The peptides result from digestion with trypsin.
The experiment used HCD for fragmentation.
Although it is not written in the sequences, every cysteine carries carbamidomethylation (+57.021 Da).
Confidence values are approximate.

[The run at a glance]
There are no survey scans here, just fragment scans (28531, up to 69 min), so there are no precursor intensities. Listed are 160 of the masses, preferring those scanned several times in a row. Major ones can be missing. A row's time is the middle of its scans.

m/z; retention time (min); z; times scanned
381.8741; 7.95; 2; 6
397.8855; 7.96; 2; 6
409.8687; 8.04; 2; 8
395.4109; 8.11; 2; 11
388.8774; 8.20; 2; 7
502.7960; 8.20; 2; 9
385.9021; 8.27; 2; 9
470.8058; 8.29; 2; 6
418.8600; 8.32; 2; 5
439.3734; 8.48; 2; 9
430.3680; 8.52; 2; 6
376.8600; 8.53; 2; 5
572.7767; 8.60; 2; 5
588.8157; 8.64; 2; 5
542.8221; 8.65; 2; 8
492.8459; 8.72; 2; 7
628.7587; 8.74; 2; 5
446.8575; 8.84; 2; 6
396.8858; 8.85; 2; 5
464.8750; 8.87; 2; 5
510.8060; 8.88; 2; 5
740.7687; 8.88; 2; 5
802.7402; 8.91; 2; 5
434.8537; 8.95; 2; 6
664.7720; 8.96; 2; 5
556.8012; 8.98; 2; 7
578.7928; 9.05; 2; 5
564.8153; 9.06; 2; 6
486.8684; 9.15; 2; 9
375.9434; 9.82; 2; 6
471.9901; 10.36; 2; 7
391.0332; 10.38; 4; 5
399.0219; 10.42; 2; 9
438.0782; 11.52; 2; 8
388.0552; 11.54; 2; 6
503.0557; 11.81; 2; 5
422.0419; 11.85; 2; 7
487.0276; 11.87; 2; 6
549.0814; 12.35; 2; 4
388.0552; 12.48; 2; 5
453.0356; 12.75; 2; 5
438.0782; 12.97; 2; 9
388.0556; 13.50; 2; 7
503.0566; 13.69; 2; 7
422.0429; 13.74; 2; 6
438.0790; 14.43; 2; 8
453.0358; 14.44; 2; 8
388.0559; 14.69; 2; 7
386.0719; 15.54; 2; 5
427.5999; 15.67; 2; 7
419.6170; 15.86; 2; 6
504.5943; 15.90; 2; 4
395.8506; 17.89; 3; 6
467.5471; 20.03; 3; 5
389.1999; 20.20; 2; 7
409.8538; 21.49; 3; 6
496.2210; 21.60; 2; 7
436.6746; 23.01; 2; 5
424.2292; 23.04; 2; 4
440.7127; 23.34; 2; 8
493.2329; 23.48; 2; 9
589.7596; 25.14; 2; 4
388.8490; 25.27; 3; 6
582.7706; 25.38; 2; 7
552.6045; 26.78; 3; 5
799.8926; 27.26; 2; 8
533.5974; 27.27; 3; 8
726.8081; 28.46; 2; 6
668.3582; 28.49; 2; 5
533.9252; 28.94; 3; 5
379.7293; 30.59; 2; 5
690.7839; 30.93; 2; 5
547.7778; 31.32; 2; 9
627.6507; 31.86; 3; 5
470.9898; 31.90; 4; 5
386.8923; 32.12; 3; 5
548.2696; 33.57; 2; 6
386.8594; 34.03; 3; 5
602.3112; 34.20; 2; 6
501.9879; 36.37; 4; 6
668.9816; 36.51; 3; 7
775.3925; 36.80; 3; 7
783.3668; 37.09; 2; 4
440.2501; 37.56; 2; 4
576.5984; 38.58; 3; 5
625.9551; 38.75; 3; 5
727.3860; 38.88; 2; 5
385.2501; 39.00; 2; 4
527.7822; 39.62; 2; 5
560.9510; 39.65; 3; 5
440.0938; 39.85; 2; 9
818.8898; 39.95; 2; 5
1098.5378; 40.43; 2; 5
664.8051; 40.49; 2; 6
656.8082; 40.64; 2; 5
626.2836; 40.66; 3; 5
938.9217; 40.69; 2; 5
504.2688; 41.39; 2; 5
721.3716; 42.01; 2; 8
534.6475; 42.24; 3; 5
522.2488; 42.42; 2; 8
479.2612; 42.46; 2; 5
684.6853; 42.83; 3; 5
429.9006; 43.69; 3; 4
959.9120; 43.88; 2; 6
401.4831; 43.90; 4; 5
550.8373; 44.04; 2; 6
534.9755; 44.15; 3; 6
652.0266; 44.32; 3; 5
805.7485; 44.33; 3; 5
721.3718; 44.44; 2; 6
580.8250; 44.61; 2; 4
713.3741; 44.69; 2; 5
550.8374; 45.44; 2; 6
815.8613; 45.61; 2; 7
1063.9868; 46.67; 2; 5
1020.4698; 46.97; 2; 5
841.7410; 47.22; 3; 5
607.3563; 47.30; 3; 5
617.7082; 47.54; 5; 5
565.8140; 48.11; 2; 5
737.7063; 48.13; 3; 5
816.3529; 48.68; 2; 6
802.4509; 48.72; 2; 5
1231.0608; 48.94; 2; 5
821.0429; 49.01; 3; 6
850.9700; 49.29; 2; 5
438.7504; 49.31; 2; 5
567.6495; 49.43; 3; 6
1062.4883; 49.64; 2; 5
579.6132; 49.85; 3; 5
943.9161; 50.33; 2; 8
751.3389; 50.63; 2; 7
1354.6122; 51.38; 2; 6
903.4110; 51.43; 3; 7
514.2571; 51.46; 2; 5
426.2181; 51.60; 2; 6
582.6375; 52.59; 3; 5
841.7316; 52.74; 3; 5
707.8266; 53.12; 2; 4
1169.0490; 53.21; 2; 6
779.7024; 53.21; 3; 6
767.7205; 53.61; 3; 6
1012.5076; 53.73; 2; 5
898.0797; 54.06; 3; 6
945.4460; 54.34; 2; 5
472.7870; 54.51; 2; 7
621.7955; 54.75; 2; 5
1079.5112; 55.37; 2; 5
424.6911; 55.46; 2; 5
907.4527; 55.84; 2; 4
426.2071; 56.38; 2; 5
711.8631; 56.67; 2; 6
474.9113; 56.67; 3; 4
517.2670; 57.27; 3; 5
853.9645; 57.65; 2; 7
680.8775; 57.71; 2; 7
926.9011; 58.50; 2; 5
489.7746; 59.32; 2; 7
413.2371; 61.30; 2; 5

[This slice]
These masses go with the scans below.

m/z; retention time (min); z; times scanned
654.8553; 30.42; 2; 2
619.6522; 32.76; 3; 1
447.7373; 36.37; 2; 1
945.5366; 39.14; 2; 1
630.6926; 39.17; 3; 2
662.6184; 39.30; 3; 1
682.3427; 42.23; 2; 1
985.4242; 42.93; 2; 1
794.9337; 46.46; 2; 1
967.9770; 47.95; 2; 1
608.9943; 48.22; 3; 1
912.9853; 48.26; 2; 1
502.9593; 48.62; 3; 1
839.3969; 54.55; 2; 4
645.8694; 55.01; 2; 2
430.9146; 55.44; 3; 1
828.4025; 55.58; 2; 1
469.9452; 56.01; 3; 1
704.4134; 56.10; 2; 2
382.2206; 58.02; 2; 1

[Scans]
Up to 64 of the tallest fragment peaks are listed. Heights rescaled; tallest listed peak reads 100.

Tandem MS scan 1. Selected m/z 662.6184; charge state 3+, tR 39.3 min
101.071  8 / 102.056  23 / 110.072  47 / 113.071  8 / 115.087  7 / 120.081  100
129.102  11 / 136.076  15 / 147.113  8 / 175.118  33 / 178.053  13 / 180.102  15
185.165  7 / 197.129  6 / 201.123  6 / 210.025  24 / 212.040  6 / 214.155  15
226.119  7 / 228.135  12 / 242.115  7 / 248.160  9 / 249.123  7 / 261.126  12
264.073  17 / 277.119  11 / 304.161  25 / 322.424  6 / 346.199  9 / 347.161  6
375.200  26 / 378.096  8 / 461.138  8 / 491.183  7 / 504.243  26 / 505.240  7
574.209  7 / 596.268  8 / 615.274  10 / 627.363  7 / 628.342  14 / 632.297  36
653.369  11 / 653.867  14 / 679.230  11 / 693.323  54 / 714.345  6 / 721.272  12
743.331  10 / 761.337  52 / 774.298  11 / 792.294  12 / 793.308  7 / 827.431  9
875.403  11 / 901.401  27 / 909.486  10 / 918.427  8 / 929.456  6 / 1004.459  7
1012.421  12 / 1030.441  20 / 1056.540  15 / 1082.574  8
Matched peaks: y1 at 175.118, y2 at 304.161, y3 at 375.200, y4 at 504.243, y7 at 918.427, b2 at 261.126, b4 at 491.183, b6 at 721.272, y5-H2O at 615.274, y7-NH3 at 901.401, y8-NH3 at 1030.441, b2-CH4SO at 197.129, b7-H2O at 774.298, M(+15.99)DD internal at 378.096, immonium E at 102.056, immonium F at 120.081
Proposed sequence: IM(+15.99)DDTEAFEREQ(+0.98)EAER, probable, 85%; anything else, outside chance, 15%

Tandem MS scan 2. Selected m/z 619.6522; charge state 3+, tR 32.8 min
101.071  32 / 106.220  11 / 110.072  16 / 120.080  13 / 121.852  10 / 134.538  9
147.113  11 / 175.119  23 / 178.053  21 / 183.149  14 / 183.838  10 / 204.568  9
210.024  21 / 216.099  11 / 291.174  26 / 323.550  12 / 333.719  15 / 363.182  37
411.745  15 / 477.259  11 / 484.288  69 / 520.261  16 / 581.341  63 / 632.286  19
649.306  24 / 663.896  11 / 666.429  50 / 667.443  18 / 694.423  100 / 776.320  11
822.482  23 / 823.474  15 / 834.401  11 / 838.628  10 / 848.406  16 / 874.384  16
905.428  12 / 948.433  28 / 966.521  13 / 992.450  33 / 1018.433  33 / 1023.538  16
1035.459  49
Matched peaks: y1 at 175.119, y3 at 363.182, y4 at 520.261, y5 at 649.306, y9 at 948.433, y10 at 1035.459, b4 at 484.288, b5 at 581.341, b5^2+ at 291.174, b6 at 694.423, b7 at 822.482, b7^2+ at 411.745, y5-NH3 at 632.286, y8-NH3 at 874.384, y10-NH3 at 1018.433, b2-NH3^2+ at 120.080, a6 at 666.429, QS internal at 216.099, immonium Q at 101.071
Proposed sequence: VRVEPIQSGGGQER(+0.98)GMR, probable, 90%

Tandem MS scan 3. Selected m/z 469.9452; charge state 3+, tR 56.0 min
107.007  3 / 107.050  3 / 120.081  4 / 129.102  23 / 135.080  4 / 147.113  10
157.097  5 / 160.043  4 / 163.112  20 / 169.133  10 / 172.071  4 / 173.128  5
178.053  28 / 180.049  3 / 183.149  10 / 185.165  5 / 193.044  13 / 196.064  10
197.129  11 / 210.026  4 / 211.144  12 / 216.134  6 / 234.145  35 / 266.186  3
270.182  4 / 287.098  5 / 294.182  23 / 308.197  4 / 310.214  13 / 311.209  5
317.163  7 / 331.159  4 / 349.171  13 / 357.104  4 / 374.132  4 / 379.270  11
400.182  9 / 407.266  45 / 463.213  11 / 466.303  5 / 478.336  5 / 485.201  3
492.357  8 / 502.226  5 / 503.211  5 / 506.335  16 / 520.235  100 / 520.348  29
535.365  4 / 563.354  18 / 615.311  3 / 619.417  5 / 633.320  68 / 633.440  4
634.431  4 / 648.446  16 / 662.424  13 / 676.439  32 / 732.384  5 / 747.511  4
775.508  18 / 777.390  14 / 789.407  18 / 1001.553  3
Matched peaks: y1 at 147.113, y2 at 234.145, y3 at 349.171, y4 at 463.213, y5 at 520.235, y6 at 633.320, y6^2+ at 317.163, y7 at 732.384, y8 at 789.407, y10 at 1001.553, b2 at 211.144, b3 at 308.197, b4 at 407.266, b5 at 520.348, b6 at 619.417, b7 at 676.439, b8 at 775.508, y1-H2O at 129.102, y2-H2O at 216.134, y3-H2O at 331.159, y5-H2O at 502.226, y5-NH3 at 503.211, y6-H2O at 615.311, a2 at 183.149, a4 at 379.270, a5 at 492.357, a7 at 648.446, a8 at 747.511, VG internal at 157.097, PV-CO internal at 169.133, GN internal at 172.071, PV internal at 197.129, LVG internal at 270.182, GND internal at 287.098, PPV internal at 294.182, PVL internal at 310.214, GNDS internal at 374.132, LGND internal at 400.182, PVLVG internal at 466.303, PPVLV internal at 506.335, PPVLVG internal at 563.354
Proposed sequence: LPPVLVGVLGNDSK, secure, 99%

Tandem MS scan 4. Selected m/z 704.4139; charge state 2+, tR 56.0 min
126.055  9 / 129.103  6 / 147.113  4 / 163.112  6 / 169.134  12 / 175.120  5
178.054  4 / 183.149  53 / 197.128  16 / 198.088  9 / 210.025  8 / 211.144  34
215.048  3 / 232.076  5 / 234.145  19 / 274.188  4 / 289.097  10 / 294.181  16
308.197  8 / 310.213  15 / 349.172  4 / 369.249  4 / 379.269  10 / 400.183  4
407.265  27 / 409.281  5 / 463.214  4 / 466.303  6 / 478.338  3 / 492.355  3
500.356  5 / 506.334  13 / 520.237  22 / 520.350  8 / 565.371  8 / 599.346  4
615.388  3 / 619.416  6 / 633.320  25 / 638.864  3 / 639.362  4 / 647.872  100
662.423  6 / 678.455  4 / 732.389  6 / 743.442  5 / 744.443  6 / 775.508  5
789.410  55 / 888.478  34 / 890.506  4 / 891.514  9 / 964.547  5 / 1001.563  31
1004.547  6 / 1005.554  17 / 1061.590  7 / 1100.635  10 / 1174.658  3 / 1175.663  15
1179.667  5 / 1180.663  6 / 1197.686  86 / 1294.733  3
The same neutral mass as scan 3, at another charge and at about the same time. Recurring here: scan 3's y2, y3, y4, y5, y6, y7, y8 and y10.
Matched peaks: y1 at 147.113, y2 at 234.145, y3 at 349.172, y4 at 463.214, y5 at 520.237, y6 at 633.320, y7 at 732.389, y8 at 789.410, y9 at 888.478, y10 at 1001.563, y11 at 1100.635, y12 at 1197.686, y12^2+ at 599.346, y13 at 1294.733, y13^2+ at 647.872, b2 at 211.144, b3 at 308.197, b4 at 407.265, b5 at 520.350, b6 at 619.416, b8 at 775.508, y1-H2O at 129.103, y12-H2O at 1179.667, y12-NH3 at 1180.663, y13-H2O^2+ at 638.864, y13-NH3^2+ at 639.362, a2 at 183.149, a4 at 379.269, a5 at 492.355, PV-CO internal at 169.134, PV internal at 197.128, PPV internal at 294.181, PVL internal at 310.213, VLVG internal at 369.249, LGND internal at 400.183, PVLV internal at 409.281, PVLVG internal at 466.303, PPVLV internal at 506.334, PVLVGV internal at 565.371
Proposed sequence: LPPVLVGVLGNDSK, secure, 99%
Probably co-isolated: ACGLNFQDLIVR (2+), giving y1 at 175.120, b2 at 232.076, y2 at 274.188, b3 at 289.097, y4 at 500.356, y6 at 743.442, y7 at 890.506, y8 at 1004.547, y10 at 1174.658

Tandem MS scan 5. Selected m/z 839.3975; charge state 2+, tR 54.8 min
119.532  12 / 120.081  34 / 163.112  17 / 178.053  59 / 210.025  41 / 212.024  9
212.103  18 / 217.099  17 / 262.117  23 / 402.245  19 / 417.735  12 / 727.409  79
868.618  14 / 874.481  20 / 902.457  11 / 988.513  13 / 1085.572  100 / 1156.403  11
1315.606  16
Matched peaks: y3 at 402.245, y6 at 727.409, y7 at 874.481, y8 at 988.513, y9 at 1085.572, y11 at 1315.606, b2 at 262.117, PN internal at 212.103, immonium F at 120.081
Proposed sequence: FNTDDPNFPLDNLR, secure, 99%

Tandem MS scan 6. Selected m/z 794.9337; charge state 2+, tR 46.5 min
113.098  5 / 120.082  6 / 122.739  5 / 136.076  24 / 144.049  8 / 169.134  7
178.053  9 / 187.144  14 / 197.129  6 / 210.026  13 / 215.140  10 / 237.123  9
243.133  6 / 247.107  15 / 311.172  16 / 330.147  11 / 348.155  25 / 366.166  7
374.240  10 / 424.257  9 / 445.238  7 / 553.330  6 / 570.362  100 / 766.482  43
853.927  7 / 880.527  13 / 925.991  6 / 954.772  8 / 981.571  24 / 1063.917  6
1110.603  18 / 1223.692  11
Matched peaks: y3 at 374.240, y5 at 570.362, y7 at 766.482, y8 at 880.527, y9 at 981.571, y11 at 1223.692, b3 at 366.166, y5-NH3 at 553.330, b2-H2O at 247.107, b3-H2O at 348.155, a2 at 237.123, PV-CO internal at 169.134, TL-CO internal at 187.144, PV internal at 197.129, TL internal at 215.140, LE internal at 243.133, NPV internal at 311.172, PVNL internal at 424.257, immonium Y at 136.076
Proposed sequence: YTTLETNPVPVNLK, secure, 99%

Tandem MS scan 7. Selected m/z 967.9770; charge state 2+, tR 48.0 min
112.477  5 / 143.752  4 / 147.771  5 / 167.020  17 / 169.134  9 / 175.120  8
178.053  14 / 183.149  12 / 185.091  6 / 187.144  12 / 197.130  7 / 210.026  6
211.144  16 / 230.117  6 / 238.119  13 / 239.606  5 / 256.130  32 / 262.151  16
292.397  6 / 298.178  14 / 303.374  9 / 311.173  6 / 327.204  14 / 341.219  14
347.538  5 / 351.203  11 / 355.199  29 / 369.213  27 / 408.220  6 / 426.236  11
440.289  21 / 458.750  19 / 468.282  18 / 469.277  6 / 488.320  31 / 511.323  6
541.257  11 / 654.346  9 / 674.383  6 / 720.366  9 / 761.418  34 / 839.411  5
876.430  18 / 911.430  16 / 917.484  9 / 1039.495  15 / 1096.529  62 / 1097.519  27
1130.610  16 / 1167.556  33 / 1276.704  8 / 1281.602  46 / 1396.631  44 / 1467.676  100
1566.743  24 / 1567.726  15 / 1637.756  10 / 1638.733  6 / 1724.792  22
Matched peaks: y1 at 175.120, y2 at 262.151, y4 at 488.320, y6 at 674.383, y7 at 761.418, y8 at 876.430, y9 at 1039.495, y10 at 1096.529, y11 at 1167.556, y12 at 1281.602, y13 at 1396.631, y14 at 1467.676, y15 at 1566.743, y16 at 1637.756, y17 at 1724.792, y18^2+ at 911.430, b2 at 211.144, b3 at 298.178, b4 at 369.213, b5 at 468.282, b7 at 654.346, b9 at 839.411, b4-H2O at 351.203, a2 at 183.149, a4 at 341.219, a5 at 440.289, PS internal at 185.091, PSA-H2O internal at 238.119, PSA internal at 256.130, PSAV internal at 355.199, PSAVA internal at 426.236
Proposed sequence: LPSAVADNAGYDSADLISR, secure, 99%

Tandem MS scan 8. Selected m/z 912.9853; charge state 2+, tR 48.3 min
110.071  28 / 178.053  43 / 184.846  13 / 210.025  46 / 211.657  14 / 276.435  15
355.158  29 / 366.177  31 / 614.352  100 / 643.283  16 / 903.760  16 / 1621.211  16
Matched peaks: y5 at 614.352, b3 at 366.177, b5 at 643.283, PQE internal at 355.158, immonium H at 110.071
Proposed sequence: DLHNYALN(+0.98)RIPQELK, uncertain, 50%; anything else, uncertain, 50%

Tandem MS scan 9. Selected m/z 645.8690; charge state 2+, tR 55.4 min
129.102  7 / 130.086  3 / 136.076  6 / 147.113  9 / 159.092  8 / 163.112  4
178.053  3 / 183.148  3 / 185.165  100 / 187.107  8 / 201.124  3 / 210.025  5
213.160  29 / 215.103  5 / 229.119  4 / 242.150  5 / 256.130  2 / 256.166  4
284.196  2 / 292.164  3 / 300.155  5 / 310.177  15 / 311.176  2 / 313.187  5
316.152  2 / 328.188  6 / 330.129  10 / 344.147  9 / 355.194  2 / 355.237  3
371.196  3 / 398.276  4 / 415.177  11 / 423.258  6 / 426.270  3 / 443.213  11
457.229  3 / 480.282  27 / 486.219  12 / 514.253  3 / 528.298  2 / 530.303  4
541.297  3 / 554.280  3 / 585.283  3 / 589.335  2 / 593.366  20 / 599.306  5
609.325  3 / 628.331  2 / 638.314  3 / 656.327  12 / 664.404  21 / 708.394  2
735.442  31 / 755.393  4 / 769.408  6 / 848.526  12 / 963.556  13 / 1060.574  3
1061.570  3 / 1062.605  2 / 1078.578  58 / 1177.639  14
Matched peaks: y1 at 147.113, y2 at 310.177, y3 at 423.258, y4 at 480.282, y5 at 593.366, y6 at 664.404, y7 at 735.442, y8 at 848.526, y9 at 963.556, y10 at 1078.578, y11 at 1177.639, b2 at 213.160, b3 at 328.188, b4 at 443.213, y1-H2O at 129.102, y1-NH3 at 130.086, y2-H2O at 292.164, y10-H2O at 1060.574, b6-H2O at 609.325, a2 at 185.165, VD-CO internal at 187.107, DL-CO internal at 201.124, VD internal at 215.103, DL internal at 229.119, ALG internal at 242.150, LAA internal at 256.166, LGL internal at 284.196, DLA internal at 300.155, AALG internal at 313.187, VDD internal at 330.129, DDL internal at 344.147, ALGL internal at 355.237, DLAA internal at 371.196, immonium Y at 136.076, y10-H2O 13C at 1061.570
Proposed sequence: IVDDLAALGLYK, secure, 99%

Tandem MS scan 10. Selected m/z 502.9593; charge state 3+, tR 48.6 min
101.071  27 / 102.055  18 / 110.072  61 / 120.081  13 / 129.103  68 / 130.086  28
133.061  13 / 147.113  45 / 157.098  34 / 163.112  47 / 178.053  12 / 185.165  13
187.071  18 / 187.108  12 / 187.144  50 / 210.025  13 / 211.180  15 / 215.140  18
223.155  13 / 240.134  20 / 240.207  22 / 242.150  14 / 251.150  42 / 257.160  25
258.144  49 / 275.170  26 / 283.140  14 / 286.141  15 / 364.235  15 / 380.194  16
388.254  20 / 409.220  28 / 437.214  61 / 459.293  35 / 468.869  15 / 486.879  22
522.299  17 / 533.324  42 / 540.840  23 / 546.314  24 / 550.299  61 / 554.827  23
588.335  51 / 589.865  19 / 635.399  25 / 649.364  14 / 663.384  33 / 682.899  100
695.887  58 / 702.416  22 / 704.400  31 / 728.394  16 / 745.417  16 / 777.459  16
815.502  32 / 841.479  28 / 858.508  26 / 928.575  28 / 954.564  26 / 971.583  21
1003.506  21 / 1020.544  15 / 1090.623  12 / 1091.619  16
Matched peaks: y1 at 147.113, y2 at 275.170, y3 at 388.254, y4 at 459.293, y5 at 588.335, y6 at 745.417, y7 at 858.508, y8 at 971.583, y9^2+ at 554.827, y12^2+ at 704.400, b2 at 157.098, b3 at 286.141, b6 at 649.364, y1-NH3 at 130.086, y2-H2O at 257.160, y6-NH3 at 728.394, y7-NH3 at 841.479, y8-NH3 at 954.564, y9-H2O at 1090.623, y9-NH3 at 1091.619, y9-NH3^2+ at 546.314, y12-NH3^2+ at 695.887, a2 at 129.103, a3 at 258.144, GE internal at 187.071, IH-CO internal at 223.155, LQ internal at 242.150, IH internal at 251.150, IHL internal at 364.235, EIH internal at 380.194, GEIH internal at 437.214, immonium Q at 101.071, immonium E at 102.055, immonium H at 110.072
Proposed sequence: VGEIHLLR(+0.98)EALQK, probable, 90%

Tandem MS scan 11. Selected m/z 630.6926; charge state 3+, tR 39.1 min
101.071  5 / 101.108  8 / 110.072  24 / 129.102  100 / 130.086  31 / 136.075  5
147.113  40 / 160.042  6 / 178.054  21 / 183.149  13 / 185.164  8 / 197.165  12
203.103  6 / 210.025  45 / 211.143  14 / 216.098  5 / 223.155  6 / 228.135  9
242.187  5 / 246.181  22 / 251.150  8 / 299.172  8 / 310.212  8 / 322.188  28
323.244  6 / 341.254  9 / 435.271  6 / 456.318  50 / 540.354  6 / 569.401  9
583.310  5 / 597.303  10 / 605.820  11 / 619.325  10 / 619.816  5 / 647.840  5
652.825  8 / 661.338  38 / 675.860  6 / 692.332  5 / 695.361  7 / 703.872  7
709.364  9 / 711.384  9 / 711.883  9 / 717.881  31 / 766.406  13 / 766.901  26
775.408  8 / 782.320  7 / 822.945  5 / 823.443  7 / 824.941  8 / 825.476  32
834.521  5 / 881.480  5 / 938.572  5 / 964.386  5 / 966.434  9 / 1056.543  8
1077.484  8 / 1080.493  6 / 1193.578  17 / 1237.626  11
Matched peaks: y1 at 147.113, y2 at 246.181, y4 at 456.318, y5 at 569.401, y7 at 834.521, y10 at 1237.626, y10^2+ at 619.325, y11^2+ at 675.860, y12^2+ at 711.384, y13^2+ at 775.408, y14^2+ at 824.941, y15^2+ at 881.480, b2 at 242.187, b3 at 341.254, b5 at 540.354, b9 at 1056.543, b10^2+ at 597.303, b11^2+ at 661.338, b12^2+ at 717.881, b13^2+ at 766.406, b14^2+ at 822.945, y1-H2O at 129.102, y1-NH3 at 130.086, y13-NH3^2+ at 766.901, b3-H2O at 323.244, b11-NH3^2+ at 652.825, b12-NH3^2+ at 709.364, a1 at 101.108, IP-CO internal at 183.149, IP internal at 211.143, VQ internal at 228.135, VQA internal at 299.172, PLV internal at 310.212, immonium Q at 101.071, immonium H at 110.072, y12^2+ 13C at 711.883, b14^2+ 13C at 823.443
Proposed sequence: KLVQALCNEHQIPLVK, secure, 99%

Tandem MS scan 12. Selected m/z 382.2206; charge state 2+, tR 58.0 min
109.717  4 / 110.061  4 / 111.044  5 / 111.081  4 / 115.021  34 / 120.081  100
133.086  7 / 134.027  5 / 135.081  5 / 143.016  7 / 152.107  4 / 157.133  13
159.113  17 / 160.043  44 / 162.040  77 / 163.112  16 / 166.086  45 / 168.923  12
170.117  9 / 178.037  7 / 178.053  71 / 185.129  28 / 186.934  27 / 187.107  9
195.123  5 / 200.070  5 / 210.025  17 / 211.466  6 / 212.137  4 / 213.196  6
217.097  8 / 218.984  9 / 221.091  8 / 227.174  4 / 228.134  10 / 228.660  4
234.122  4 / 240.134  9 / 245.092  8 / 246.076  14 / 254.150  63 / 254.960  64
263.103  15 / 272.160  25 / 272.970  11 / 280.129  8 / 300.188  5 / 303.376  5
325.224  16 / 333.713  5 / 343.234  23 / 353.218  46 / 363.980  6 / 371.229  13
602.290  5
Matched peaks: y1 at 166.086, y2 at 280.129, b2 at 185.129, b3 at 272.160, b4 at 371.229, y2-NH3 at 263.103, b3-H2O at 254.150, b4-H2O at 353.218, a2 at 157.133, a4 at 343.234, immonium F at 120.081
Proposed sequence: LASVINF, favoured, 80%; anything else, outside chance, 20%

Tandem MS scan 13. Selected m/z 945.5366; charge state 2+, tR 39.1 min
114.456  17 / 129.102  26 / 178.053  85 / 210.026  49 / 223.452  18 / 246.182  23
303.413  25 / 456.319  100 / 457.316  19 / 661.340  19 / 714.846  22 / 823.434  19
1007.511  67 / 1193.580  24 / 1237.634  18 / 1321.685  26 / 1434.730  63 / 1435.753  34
Same neutral mass as scan 11, at another charge and at about the same time. Recurring here: scan 11's b11^2+, y2, y4 and y10.
Matched peaks: y2 at 246.182, y4 at 456.319, y10 at 1237.634, b11 at 1321.685, b11^2+ at 661.340, y1-H2O at 129.102
Proposed sequence: KLVQALCNEHQIPLVK, probable, 90%

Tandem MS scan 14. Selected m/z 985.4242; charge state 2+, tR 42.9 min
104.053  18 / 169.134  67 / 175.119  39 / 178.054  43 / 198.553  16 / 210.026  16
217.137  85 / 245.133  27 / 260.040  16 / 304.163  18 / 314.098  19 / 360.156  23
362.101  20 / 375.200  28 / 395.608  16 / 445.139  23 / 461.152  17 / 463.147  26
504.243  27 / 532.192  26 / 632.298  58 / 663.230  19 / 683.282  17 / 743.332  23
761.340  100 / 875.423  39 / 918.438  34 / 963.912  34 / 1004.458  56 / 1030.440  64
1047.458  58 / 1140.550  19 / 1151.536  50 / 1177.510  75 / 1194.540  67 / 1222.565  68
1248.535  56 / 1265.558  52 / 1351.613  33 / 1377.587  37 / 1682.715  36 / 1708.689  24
Compared with scan 1, this peptide measures about 16.00 Da lighter. Recurring here: scan 1's y1, y2, y3, y4 and y7. Shifted by that mass: that scan's b2 to 245.133.
Matched peaks: y1 at 175.119, y2 at 304.163, y3 at 375.200, y4 at 504.243, y5 at 632.298, y6 at 761.340, y7 at 918.438, y8 at 1047.458, y9 at 1194.540, y10 at 1265.558, b2 at 245.133, b3 at 360.156, y6-H2O at 743.332, y8-NH3 at 1030.440, y9-NH3 at 1177.510, y10-NH3 at 1248.535, y11-NH3 at 1377.587, y14-NH3 at 1708.689, a2 at 217.137, MDD internal at 362.101, DDTE internal at 461.152, MDDT internal at 463.147, immonium M at 104.053
Proposed sequence: IMDDTEAFER(+0.98)EQEAER, probable, 90%

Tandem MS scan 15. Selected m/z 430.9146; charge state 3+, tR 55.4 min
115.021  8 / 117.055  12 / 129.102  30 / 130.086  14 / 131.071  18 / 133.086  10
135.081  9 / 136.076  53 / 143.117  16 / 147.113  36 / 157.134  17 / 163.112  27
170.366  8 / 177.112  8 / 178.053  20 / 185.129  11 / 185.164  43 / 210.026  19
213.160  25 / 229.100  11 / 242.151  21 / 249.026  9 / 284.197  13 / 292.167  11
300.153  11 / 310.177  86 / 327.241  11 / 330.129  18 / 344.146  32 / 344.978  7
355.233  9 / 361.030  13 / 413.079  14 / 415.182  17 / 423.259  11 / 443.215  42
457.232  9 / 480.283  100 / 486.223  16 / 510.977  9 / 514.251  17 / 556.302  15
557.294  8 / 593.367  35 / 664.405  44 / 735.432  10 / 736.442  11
The same neutral mass as scan 9, in a different charge state and at about the same time. The peaks in common include scan 9's b2, b4, y1, y2, y3, y4, y5 and y6.
Matched peaks: y1 at 147.113, y2 at 310.177, y3 at 423.259, y4 at 480.283, y5 at 593.367, y6 at 664.405, b2 at 213.160, b4 at 443.215, b5 at 556.302, y1-H2O at 129.102, y1-NH3 at 130.086, y2-H2O at 292.167, a2 at 185.164, LA-CO internal at 157.134, LA internal at 185.129, ALG internal at 242.151, LGL internal at 284.197, DLA internal at 300.153, VDD internal at 330.129, DDL internal at 344.146, ALGL internal at 355.233, DDLA internal at 415.182, immonium Y at 136.076
Proposed sequence: IVDDLAALGLYK, secure, 99%

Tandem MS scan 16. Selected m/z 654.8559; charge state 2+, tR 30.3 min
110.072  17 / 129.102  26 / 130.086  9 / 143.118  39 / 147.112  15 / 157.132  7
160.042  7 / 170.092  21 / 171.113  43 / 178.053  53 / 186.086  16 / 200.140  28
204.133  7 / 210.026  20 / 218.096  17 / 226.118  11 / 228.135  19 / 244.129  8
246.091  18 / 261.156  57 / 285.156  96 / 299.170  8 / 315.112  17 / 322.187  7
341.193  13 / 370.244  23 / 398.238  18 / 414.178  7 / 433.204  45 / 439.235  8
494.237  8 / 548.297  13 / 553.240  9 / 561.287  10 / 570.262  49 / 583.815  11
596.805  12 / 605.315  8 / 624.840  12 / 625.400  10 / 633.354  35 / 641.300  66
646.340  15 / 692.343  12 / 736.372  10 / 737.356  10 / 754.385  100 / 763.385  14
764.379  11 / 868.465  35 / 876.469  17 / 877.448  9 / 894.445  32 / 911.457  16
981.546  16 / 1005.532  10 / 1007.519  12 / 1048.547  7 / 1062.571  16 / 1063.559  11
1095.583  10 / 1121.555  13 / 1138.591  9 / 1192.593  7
Matched peaks: y1 at 147.112, y2 at 261.156, y4 at 433.204, y5 at 570.262, y6 at 641.300, y7 at 754.385, y8 at 911.457, y10 at 1138.591, y11^2+ at 605.315, b2 at 171.113, b3 at 285.156, b4 at 398.238, b10 at 1048.547, y1-H2O at 129.102, y1-NH3 at 130.086, y2-NH3 at 244.129, y5-NH3 at 553.240, y7-H2O at 736.372, y7-NH3 at 737.356, y8-NH3 at 894.445, y9-NH3 at 1007.519, y10-NH3 at 1121.555, y10-NH3^2+ at 561.287, y11-NH3 at 1192.593, y11-NH3^2+ at 596.805, a2 at 143.118, a4 at 370.244, parent-NH3^2+ at 646.340, AN internal at 186.086, NL-CO internal at 200.140, NL internal at 228.135, ANL internal at 299.170, IAH internal at 322.187, immonium H at 110.072
Proposed sequence: VANLR(+0.98)IAHGDNK, probable, 90%

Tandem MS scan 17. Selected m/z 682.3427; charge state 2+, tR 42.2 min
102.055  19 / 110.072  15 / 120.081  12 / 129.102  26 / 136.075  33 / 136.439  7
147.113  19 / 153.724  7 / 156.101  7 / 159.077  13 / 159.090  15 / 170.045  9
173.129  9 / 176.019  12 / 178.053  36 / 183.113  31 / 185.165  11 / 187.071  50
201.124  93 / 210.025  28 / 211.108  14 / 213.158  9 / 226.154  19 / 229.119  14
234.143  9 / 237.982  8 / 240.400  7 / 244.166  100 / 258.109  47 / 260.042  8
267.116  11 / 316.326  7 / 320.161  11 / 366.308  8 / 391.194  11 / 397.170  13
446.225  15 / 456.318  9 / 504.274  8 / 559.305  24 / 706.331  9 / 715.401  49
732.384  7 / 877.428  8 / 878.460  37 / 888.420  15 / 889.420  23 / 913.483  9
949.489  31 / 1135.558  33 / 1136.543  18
Matched peaks: y1 at 147.113, y2 at 244.166, y4 at 446.225, y5 at 559.305, y7 at 715.401, y8 at 878.460, y9 at 949.489, y11 at 1135.558, b2 at 229.119, y1-H2O at 129.102, y2-H2O at 226.154, b2-H2O at 211.108, b4-H2O at 397.170, a1 at 102.055, a2 at 201.124, GE-CO internal at 159.077, VL-CO internal at 185.165, GE internal at 187.071, VL internal at 213.158, GEA internal at 258.109, YGV internal at 320.161, AYGV internal at 391.194, immonium Y at 136.075
Proposed sequence: EVGEAYGVLSDPK, secure, 99%

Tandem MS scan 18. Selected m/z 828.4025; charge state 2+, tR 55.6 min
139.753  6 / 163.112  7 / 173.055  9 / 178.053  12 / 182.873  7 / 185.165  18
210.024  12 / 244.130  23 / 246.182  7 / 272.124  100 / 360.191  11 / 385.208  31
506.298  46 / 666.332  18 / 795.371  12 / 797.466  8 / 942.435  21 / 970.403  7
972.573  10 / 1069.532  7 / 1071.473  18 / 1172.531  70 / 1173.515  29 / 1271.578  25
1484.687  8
Matched peaks: y2 at 246.182, y4 at 506.298, y5 at 666.332, y6 at 795.371, y7 at 942.435, y8 at 1071.473, y9 at 1172.531, y10 at 1271.578, b2 at 173.055, b3 at 272.124, b4 at 385.208, a3 at 244.130, PYV internal at 360.191
Proposed sequence: DGVLVTEFECPYVK, secure, 99%

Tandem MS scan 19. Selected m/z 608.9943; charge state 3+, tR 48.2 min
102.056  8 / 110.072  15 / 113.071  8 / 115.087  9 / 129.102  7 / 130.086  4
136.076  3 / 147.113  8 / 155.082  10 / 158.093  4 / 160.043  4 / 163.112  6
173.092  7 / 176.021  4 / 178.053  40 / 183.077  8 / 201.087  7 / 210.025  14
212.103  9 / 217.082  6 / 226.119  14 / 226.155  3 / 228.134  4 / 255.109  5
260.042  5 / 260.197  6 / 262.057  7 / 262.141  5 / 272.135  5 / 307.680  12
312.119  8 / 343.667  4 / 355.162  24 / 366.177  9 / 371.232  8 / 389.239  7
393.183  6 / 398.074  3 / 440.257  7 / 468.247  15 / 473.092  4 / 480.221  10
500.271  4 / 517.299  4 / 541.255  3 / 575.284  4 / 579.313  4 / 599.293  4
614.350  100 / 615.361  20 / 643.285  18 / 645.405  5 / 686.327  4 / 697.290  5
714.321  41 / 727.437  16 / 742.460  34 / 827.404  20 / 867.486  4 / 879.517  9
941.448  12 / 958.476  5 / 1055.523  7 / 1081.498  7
Matched peaks: y1 at 147.113, y2 at 260.197, y3 at 389.239, y4 at 517.299, y5 at 614.350, y5^2+ at 307.680, y6 at 727.437, b3 at 366.177, b4 at 480.221, b5 at 643.285, b6 at 714.321, b7 at 827.404, b8 at 941.448, y1-H2O at 129.102, y1-NH3 at 130.086, y3-H2O at 371.232, y4-NH3 at 500.271, b6-NH3 at 697.290, a6 at 686.327, PQ internal at 226.119, LN internal at 228.134, PQE internal at 355.162, IPQE internal at 468.247, immonium E at 102.056, immonium H at 110.072, immonium Y at 136.076
Proposed sequence: DLHNYALNRIPQELK selected as M+1, favoured, 80%; DLHNYALN(+0.98)RIPQELK, outside chance, 10%
The extra dalton could be deamidation or an isotope peak.

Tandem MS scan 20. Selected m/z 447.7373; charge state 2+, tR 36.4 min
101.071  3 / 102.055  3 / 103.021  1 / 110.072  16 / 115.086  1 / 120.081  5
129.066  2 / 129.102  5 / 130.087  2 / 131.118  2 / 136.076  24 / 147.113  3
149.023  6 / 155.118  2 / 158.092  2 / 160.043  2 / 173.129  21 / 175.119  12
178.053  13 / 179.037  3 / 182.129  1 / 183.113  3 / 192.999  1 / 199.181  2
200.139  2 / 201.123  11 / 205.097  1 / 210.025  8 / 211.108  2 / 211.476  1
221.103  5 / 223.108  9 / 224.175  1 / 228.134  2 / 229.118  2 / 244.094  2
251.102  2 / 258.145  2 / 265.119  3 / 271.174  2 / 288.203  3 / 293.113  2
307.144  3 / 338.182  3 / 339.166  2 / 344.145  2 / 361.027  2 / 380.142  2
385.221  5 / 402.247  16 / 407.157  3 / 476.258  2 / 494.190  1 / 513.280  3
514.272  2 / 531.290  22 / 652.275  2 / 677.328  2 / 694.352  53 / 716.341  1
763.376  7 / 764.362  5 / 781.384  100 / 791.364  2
Matched peaks: y1 at 175.119, y2 at 288.203, y3 at 402.247, y4 at 531.290, y5 at 694.352, y6 at 781.384, b2 at 201.123, y1-NH3 at 158.092, y2-NH3 at 271.174, y3-NH3 at 385.221, y4-H2O at 513.280, y5-NH3 at 677.328, y5-NH3^2+ at 339.166, y6-H2O at 763.376, y6-NH3 at 764.362, b2-H2O at 183.113, a2 at 173.129, NL-CO internal at 200.139, SY-CO internal at 223.108, NL internal at 228.134, EN internal at 244.094, SY internal at 251.102, YE-CO internal at 265.119, YE internal at 293.113, SYE internal at 380.142, YEN internal at 407.157, SYEN internal at 494.190, immonium E at 102.055, immonium Y at 136.076
Proposed sequence: ISYENLR, secure, 99%

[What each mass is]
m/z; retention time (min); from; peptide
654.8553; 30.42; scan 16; VANLR(+0.98)IAHGDNK
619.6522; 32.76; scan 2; VRVEPIQSGGGQER(+0.98)GMR
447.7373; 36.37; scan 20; ISYENLR
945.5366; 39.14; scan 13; KLVQALCNEHQIPLVK
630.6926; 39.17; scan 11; KLVQALCNEHQIPLVK
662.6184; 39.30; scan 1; IM(+15.99)DDTEAFEREQ(+0.98)EAER
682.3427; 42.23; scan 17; EVGEAYGVLSDPK
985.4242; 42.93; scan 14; IMDDTEAFER(+0.98)EQEAER
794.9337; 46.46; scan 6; YTTLETNPVPVNLK
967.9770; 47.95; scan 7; LPSAVADNAGYDSADLISR
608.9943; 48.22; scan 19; DLHNYALNRIPQELK selected as M+1 (uncertain)
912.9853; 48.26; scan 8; DLHNYALN(+0.98)RIPQELK (only a guess)
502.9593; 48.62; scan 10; VGEIHLLR(+0.98)EALQK
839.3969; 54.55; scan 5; FNTDDPNFPLDNLR
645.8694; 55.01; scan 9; IVDDLAALGLYK
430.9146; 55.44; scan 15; IVDDLAALGLYK
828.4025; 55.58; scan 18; DGVLVTEFECPYVK
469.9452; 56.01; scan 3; LPPVLVGVLGNDSK
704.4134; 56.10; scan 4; LPPVLVGVLGNDSK
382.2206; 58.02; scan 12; LASVINF (uncertain)